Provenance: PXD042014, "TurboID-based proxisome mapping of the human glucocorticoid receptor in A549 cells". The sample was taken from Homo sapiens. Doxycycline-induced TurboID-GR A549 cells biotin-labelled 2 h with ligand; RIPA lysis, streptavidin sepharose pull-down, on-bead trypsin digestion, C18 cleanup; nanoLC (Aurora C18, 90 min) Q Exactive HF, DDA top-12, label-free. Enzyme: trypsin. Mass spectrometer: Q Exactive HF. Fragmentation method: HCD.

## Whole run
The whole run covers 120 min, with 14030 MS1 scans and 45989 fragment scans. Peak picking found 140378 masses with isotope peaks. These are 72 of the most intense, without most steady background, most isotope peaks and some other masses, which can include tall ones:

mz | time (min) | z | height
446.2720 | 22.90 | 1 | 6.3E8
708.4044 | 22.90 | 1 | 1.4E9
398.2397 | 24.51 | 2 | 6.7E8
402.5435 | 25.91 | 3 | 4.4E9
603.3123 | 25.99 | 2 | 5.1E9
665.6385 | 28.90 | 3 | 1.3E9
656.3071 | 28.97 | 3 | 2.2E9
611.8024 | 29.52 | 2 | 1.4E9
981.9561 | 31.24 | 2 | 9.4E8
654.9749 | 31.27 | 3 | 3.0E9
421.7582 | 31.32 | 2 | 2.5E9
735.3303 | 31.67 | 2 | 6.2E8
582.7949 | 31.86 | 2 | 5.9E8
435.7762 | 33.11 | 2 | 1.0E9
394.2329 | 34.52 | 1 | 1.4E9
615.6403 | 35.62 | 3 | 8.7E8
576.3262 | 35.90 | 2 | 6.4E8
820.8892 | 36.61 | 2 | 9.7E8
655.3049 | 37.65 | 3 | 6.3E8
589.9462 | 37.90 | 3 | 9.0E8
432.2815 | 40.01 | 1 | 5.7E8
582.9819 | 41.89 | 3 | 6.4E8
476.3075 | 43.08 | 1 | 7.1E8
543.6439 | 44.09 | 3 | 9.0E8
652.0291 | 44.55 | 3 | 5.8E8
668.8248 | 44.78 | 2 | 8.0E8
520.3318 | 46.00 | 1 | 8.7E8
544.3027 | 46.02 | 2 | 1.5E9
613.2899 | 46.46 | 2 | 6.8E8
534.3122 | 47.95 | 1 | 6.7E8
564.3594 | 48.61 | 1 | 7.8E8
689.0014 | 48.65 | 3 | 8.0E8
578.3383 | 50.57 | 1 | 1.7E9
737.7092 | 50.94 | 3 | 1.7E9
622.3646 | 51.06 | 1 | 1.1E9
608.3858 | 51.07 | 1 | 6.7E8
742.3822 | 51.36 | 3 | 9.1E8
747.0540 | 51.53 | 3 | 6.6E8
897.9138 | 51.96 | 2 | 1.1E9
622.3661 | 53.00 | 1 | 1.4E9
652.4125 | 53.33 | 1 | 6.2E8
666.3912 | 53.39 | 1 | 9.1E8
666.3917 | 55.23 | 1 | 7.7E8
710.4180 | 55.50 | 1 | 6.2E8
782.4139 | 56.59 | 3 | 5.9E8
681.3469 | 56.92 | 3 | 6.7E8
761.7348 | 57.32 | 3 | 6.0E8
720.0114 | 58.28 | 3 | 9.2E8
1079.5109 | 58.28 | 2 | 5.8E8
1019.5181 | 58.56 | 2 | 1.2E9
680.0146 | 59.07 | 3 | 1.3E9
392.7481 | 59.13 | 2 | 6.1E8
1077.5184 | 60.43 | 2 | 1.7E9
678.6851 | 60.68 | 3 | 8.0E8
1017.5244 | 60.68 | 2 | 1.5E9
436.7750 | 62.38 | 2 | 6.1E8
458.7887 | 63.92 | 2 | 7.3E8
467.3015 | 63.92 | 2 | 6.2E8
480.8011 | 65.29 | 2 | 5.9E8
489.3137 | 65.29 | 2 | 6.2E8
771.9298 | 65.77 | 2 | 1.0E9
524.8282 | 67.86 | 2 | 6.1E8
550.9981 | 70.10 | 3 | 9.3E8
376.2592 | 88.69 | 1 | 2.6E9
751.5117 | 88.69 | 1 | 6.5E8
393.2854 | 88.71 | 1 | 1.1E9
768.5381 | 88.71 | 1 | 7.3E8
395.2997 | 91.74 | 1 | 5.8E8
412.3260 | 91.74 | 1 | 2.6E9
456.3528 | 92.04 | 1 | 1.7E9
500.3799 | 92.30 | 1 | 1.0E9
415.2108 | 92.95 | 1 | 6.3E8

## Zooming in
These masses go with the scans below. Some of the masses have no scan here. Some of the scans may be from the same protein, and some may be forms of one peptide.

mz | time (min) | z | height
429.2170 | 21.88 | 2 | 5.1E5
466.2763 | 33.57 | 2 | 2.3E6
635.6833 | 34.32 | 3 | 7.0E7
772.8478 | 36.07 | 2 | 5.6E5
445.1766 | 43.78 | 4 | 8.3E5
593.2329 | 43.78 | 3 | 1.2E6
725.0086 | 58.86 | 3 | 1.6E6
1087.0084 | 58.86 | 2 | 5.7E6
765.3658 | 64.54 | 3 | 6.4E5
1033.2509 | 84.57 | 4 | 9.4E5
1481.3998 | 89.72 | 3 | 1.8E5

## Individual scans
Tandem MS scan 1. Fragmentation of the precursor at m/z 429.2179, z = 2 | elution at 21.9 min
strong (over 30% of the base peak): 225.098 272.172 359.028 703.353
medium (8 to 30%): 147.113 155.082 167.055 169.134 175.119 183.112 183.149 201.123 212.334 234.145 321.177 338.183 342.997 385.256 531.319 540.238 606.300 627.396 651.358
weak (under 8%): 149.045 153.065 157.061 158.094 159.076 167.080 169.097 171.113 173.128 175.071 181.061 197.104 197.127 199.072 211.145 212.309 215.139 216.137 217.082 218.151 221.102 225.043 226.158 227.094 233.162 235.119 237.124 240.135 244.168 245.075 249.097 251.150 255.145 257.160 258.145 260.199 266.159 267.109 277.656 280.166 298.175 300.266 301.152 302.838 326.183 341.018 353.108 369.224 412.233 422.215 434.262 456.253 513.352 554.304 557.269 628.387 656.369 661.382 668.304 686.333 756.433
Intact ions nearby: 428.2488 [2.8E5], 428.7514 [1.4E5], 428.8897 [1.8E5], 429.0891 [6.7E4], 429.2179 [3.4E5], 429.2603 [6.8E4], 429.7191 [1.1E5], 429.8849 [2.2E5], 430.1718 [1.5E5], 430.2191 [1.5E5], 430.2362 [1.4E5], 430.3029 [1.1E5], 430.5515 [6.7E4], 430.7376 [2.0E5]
Ion assignments:
m/z 175.119: y1 +R
m/z 422.215: y3 +W[Trp->Kynurenin]G
m/z 606.300: y5 +PS
m/z 703.353: y6 +P
m/z 155.082: b2 +GP
m/z 158.094: y1-NH3
m/z 686.333: y6-NH3
Sequence: GPPPSW[Trp->Kynurenin]GR, probability 40%

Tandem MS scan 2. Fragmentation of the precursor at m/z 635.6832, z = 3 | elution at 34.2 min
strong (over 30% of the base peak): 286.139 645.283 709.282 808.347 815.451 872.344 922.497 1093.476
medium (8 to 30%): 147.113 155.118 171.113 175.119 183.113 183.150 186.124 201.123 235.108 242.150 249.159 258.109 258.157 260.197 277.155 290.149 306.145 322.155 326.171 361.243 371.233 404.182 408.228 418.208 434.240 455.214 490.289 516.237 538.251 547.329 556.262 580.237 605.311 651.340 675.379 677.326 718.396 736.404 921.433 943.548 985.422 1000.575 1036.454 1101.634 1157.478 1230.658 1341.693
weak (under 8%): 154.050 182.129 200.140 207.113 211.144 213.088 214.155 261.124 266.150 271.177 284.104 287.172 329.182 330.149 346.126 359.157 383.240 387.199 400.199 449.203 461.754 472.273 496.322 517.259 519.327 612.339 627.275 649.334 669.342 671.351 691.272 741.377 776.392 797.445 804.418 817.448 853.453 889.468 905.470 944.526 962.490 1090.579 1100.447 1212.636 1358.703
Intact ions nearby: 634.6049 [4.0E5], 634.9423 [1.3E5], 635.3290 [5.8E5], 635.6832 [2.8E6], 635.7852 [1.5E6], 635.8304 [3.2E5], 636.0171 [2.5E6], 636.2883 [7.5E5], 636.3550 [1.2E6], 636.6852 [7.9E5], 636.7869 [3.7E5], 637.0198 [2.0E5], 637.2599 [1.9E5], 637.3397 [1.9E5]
Ion assignments:
m/z 147.113: y1 +K
m/z 260.197: y2 +L
m/z 361.243: y3 +T
m/z 490.289: y4 +E
m/z 605.311: y5 +D
m/z 718.396: y6 +L
m/z 815.451: y7 +P
m/z 408.228: y7^2+
m/z 943.548: y8 +K
m/z 472.273: y8^2+
m/z 1000.575: y9 +G
m/z 1101.634: y10 +T
m/z 1230.658: y11 +E
m/z 1358.703: y12 +Q
m/z 736.404: y13^2+ +L
m/z 853.453: y15^2+ +AY
m/z 200.140: b2 +KA
m/z 271.177: b3 +A
m/z 434.240: b4 +Y
m/z 547.329: b5 +L
m/z 675.379: b6 +Q
m/z 804.418: b7 +E
m/z 905.470: b8 +T
m/z 962.490: b9 +G
m/z 1090.579: b10 +K
m/z 797.445: y7-H2O
m/z 1212.636: y11-H2O
m/z 1341.693: y12-NH3
m/z 671.351: y12-NH3^2+
m/z 182.129: b2-H2O
m/z 183.113: b2-NH3
m/z 519.327: a5
m/z 287.172: internal-TGK
m/z 306.145: internal-AAY
m/z 326.171: internal-PLD
m/z 346.126: internal-DET
m/z 359.157: internal-QET
m/z 455.214: internal-PLDE
m/z 556.262: internal-PLDET
m/z 669.342: internal-PLDETL
Sequence: KAAYLQETGKPLDETLK, probability 99%

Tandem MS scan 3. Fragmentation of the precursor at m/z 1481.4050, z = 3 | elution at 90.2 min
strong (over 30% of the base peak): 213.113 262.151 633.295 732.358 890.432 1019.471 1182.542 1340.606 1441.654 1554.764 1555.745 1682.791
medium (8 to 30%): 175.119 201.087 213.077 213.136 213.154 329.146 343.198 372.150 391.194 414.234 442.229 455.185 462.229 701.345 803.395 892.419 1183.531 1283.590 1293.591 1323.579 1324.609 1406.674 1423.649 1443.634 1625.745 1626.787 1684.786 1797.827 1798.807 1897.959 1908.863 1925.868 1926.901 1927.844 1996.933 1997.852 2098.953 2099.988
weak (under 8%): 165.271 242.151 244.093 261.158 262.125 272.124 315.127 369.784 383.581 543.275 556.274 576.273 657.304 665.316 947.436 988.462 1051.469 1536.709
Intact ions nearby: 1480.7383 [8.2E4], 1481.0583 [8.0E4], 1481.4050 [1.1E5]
Ion assignments: none
Sequence: none found

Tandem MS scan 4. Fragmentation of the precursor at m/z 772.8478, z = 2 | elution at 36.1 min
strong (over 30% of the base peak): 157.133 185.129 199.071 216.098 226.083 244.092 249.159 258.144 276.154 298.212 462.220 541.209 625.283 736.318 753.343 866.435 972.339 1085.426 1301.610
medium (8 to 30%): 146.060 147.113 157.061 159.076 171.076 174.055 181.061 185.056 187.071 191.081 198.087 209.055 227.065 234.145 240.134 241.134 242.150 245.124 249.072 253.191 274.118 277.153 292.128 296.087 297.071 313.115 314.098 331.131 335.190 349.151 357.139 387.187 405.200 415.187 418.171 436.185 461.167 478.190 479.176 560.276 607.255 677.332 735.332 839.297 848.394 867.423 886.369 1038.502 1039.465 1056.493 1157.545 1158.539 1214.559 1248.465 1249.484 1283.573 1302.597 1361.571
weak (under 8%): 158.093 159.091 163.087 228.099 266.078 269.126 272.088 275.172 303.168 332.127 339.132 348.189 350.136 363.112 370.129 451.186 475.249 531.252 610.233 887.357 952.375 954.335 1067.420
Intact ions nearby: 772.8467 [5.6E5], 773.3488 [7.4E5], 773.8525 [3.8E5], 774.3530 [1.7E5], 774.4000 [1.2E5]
Ion assignments:
m/z 147.113: y1 +K
m/z 276.154: y2 +E
m/z 405.200: y3 +E
m/z 462.220: y4 +G
m/z 625.283: y5 +Y
m/z 753.343: y6 +Q
m/z 866.435: y7 +I
m/z 1056.493: y8 +W[Trp->Kynurenin]
m/z 1157.545: y9 +T
m/z 1214.559: y10 +G
m/z 1301.610: y11 +S
m/z 244.092: b2 +NE
m/z 331.131: b3 +S
m/z 258.144: y2-H2O
m/z 387.187: y3-H2O
m/z 735.332: y6-H2O
m/z 736.318: y6-NH3
m/z 1038.502: y8-H2O
m/z 1039.465: y8-NH3
m/z 1283.573: y11-H2O
m/z 226.083: b2-H2O
m/z 227.065: b2-NH3
m/z 313.115: b3-H2O
m/z 314.098: b3-NH3
m/z 370.129: b4-H2O
m/z 216.098: a2
m/z 159.076: internal-GT
m/z 187.071: internal-GE
m/z 242.150: internal-IQ
m/z 274.118: internal-TW[Trp->Kynurenin]-H2O
m/z 292.128: internal-TW[Trp->Kynurenin]
m/z 332.127: internal-YGE-H2O
m/z 349.151: internal-GTW[Trp->Kynurenin]
m/z 350.136: internal-YGE
m/z 436.185: internal-SGTW[Trp->Kynurenin]
m/z 479.176: internal-YGEE
m/z 159.091: immonium W
m/z 1158.539: y9 13C
Sequence: NESGTW[Trp->Kynurenin]IQYGEEK, probability 90%

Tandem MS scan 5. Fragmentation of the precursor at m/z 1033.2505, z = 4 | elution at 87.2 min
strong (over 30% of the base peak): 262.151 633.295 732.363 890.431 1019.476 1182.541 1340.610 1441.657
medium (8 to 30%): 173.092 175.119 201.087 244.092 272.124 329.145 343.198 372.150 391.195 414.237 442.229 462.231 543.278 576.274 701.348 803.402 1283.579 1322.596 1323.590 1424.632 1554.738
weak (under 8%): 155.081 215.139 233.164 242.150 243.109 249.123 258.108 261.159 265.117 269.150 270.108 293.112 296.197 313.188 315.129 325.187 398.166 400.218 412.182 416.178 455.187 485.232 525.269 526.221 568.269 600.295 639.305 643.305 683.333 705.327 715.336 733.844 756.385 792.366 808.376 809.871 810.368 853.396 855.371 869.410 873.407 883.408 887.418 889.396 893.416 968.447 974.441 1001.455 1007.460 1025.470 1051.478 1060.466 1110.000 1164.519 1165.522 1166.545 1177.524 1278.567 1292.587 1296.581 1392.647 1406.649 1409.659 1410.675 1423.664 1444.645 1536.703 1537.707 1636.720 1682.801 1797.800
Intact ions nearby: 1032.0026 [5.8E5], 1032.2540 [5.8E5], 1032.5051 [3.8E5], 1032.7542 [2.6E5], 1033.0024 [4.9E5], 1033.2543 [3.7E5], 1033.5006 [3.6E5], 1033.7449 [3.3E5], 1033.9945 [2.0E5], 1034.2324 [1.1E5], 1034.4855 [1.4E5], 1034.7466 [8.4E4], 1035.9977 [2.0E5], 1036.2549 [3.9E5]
Ion assignments:
m/z 756.385: y13^2+
m/z 1182.541: y20^2+
m/z 732.363: b6
m/z 803.402: b7 +A
m/z 890.431: b8 +S
m/z 715.336: b6-NH3
m/z 873.407: b8-NH3
Sequence: RVMECLASGILLPGGPGLHDPCERDPTDALSYM[Oxidation]TIQQK picked at isotope +2, probability 35%

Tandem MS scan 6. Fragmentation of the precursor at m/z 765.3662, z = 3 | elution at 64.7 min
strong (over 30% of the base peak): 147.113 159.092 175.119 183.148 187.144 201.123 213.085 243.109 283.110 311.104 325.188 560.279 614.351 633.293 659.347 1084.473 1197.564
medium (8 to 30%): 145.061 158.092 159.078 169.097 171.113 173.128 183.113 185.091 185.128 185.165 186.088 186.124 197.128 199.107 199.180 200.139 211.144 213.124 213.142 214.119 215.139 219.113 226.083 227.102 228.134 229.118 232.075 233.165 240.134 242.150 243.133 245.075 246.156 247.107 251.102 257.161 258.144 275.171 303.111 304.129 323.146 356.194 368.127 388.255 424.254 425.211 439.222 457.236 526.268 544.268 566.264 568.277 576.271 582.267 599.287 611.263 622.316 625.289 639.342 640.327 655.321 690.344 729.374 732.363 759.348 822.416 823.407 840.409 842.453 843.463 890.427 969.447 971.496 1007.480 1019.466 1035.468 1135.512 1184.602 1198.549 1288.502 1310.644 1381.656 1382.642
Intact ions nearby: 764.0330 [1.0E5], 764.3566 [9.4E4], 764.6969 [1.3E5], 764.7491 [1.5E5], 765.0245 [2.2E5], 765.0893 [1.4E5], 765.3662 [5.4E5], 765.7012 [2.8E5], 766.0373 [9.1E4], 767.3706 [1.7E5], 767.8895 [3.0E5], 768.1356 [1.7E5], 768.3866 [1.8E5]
Ion assignments:
m/z 147.113: y1 +K
m/z 439.222: y3 +YE
m/z 611.263: y5 +GD
m/z 840.409: y7 +TK
m/z 969.447: y8 +E
m/z 1084.473: y9 +D
m/z 1197.564: y10 +L
m/z 599.287: y10^2+
m/z 1310.644: y11 +I
m/z 311.104: b2 +M[Oxidation]Y
m/z 368.127: b3 +G
m/z 258.144: y2-H2O
m/z 247.107: b2-CH4SO
m/z 304.129: b3-CH4SO
m/z 283.110: a2
m/z 759.348: precursor-NH3^3+
Sequence: M[Oxidation]YGISLCQAILDETKGDYEK picked at isotope +1, probability 99%

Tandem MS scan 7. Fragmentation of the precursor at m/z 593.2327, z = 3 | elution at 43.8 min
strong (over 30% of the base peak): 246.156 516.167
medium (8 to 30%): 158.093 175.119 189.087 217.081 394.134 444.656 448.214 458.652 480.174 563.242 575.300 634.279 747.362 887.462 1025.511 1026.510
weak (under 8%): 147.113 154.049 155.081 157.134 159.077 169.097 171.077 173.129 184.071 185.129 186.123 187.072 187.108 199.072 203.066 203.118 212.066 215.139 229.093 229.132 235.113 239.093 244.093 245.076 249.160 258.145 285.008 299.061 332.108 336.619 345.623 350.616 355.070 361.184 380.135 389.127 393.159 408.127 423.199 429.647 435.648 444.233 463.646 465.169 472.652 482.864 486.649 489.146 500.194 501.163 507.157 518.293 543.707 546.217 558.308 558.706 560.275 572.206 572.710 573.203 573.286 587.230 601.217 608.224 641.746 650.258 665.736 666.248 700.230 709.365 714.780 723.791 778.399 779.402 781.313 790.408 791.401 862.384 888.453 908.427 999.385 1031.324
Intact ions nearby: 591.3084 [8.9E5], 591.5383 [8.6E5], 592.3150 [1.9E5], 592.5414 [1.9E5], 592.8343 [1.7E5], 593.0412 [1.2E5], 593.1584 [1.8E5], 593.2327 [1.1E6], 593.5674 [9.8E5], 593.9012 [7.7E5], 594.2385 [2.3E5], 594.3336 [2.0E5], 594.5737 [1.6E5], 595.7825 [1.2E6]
Ion assignments:
m/z 175.119: y1 +R
m/z 246.156: y2 +A
m/z 361.184: y3 +D
m/z 448.214: y4 +S
m/z 563.242: y5 +D
m/z 634.279: y6 +A
m/z 747.362: y7 +L
m/z 862.384: y8 +D
m/z 650.258: y12^2+
m/z 723.791: y13^2+ +F
m/z 482.864: y13^3+
m/z 781.313: y14^2+ +D
m/z 217.081: b2 +SE
m/z 332.108: b3 +D
m/z 1031.324: b9
m/z 158.093: y1-NH3
m/z 229.132: y2-NH3
m/z 546.217: y5-NH3
m/z 641.746: y12-NH3^2+
m/z 199.072: b2-H2O
m/z 189.087: a2
m/z 587.230: precursor-H2O^3+
m/z 157.134: internal-LA-CO
m/z 159.077: internal-AD-CO
m/z 185.129: internal-LA
m/z 187.072: internal-AD
m/z 203.066: internal-DS
m/z 245.076: internal-ED
m/z 389.127: internal-ADSD
Sequence: SEDFGVNEDLADSDAR + a calcium ion in place of two protons (+37.947 Da) (site open), probability 90%

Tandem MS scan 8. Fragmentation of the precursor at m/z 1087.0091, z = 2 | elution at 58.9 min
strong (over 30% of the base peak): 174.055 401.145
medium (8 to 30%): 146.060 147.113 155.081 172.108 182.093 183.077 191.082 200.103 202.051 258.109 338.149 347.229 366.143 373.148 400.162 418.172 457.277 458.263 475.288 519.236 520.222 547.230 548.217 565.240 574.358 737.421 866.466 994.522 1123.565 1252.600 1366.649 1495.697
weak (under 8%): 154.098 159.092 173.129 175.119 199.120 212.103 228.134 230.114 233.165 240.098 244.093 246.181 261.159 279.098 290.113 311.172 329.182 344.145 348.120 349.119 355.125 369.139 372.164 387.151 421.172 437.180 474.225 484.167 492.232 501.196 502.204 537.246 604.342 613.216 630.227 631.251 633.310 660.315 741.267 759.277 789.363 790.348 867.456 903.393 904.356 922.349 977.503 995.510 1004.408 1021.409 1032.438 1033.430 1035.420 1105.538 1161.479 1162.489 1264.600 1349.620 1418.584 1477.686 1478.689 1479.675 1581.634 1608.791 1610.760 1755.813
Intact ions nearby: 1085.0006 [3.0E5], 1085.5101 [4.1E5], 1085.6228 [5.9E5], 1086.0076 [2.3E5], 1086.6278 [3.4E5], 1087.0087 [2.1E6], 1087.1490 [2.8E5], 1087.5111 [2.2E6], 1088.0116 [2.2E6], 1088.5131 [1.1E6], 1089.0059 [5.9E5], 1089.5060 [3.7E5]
Ion assignments:
m/z 147.113: y1 +K
m/z 246.181: y2 +V
m/z 347.229: y3 +T
m/z 475.288: y4 +Q
m/z 574.358: y5 +V
m/z 737.421: y6 +Y
m/z 866.466: y7 +E
m/z 994.522: y8 +Q
m/z 1123.565: y9 +E
m/z 1252.600: y10 +E
m/z 1366.649: y11 +N
m/z 1495.697: y12 +E
m/z 200.103: b2 +QA
m/z 418.172: b3 +W[Dioxidation]
m/z 565.240: b4 +F
m/z 457.277: y4-H2O
m/z 458.263: y4-NH3
m/z 977.503: y8-NH3
m/z 1349.620: y11-NH3
m/z 1477.686: y12-H2O
m/z 182.093: b2-H2O
m/z 183.077: b2-NH3
m/z 400.162: b3-H2O
m/z 401.145: b3-NH3
m/z 547.230: b4-H2O
m/z 548.217: b4-NH3
m/z 660.315: b5-H2O
m/z 789.363: b6-H2O
m/z 790.348: b6-NH3
m/z 903.393: b7-H2O
m/z 1032.438: b8-H2O
m/z 1033.430: b8-NH3
m/z 1161.479: b9-H2O
m/z 1418.584: b11-H2O
m/z 172.108: a2
m/z 537.246: a4
m/z 212.103: internal-QT-H2O
m/z 228.134: internal-VQ
m/z 230.114: internal-QT
m/z 233.165: internal-FI-CO
m/z 240.098: internal-EQ-H2O
m/z 244.093: internal-EN
m/z 258.109: internal-EQ
m/z 261.159: internal-FI
m/z 290.113: internal-AW[Dioxidation]
m/z 311.172: internal-VQT-H2O
m/z 329.182: internal-VQT
m/z 338.149: internal-W[Dioxidation]F-CO
m/z 366.143: internal-W[Dioxidation]F
m/z 369.139: internal-EEQ-H2O
m/z 387.151: internal-EEQ
m/z 421.172: internal-QEY
m/z 437.180: internal-AW[Dioxidation]F
m/z 501.196: internal-NEEQ
m/z 159.092: immonium W
m/z 1162.489: b9-H2O 13C
m/z 1478.689: y12-H2O 13C
Sequence: QAW[Dioxidation]FIENEEQEYVQTVK, probability 90%

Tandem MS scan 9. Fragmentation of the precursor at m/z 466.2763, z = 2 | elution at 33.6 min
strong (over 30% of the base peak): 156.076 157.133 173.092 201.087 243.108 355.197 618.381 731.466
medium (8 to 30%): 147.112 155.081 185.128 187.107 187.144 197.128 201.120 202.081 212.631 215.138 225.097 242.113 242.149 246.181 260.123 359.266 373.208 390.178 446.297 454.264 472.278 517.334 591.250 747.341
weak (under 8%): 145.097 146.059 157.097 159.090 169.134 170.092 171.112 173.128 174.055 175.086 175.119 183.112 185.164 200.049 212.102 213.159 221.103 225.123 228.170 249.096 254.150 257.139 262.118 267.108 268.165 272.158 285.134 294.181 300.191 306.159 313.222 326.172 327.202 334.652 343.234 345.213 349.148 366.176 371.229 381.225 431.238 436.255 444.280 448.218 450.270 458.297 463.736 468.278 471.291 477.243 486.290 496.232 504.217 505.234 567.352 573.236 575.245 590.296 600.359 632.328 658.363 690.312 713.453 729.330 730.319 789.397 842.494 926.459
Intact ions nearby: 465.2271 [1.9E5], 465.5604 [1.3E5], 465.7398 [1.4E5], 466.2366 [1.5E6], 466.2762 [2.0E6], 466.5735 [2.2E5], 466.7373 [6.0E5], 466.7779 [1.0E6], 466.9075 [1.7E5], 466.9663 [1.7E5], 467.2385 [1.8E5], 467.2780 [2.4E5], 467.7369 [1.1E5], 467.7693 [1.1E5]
Ion assignments:
m/z 175.119: y1 +R
m/z 306.159: y2 +M
m/z 731.466: y6
m/z 201.087: b2 +AE
m/z 842.494: y7-H2O
m/z 173.092: a2
m/z 313.222: internal-LAK
Sequence: AELAKIMR, probability 25%

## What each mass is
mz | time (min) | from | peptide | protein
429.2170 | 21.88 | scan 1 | GPPPSW[Trp->Kynurenin]GR (only a guess) | SRSF3, if the peptide is right
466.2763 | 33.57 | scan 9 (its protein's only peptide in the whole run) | AELAKIMR (only a guess) | VPS53, if the peptide is right (rests on one peptide)
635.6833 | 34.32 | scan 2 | KAAYLQETGKPLDETLK | ANXA1
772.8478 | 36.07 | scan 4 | NESGTW[Trp->Kynurenin]IQYGEEK | ZC3HAV1
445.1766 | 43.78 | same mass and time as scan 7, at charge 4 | SEDFGVNEDLADSDAR and a calcium ion in place of two protons (+37.947 Da), position not fixed by the fragments | ANXA1
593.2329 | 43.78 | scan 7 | SEDFGVNEDLADSDAR with a calcium ion in place of two protons (+37.947 Da) (unlocalised) | ANXA1
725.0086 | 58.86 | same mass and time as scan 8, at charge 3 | QAW[Dioxidation]FIENEEQEYVQTVK | ANXA1
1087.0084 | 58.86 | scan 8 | QAW[Dioxidation]FIENEEQEYVQTVK | ANXA1
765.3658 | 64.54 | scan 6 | M[Oxidation]YGISLCQAILDETKGDYEK picked at isotope +1 | ANXA1
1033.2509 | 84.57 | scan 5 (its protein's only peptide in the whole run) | RVMECLASGILLPGGPGLHDPCERDPTDALSYM[Oxidation]TIQQK picked at isotope +2 (only a guess) | STRBP, if the peptide is right (rests on one peptide)
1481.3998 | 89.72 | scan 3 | no label | -

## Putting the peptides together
- Scans 2, 6, 7 and 8: 4 peptides of Annexin A1 (ANXA1, P04083). These scans cover residues 10-26, 81-97, 189-204 and 318-337 of its 346 residues.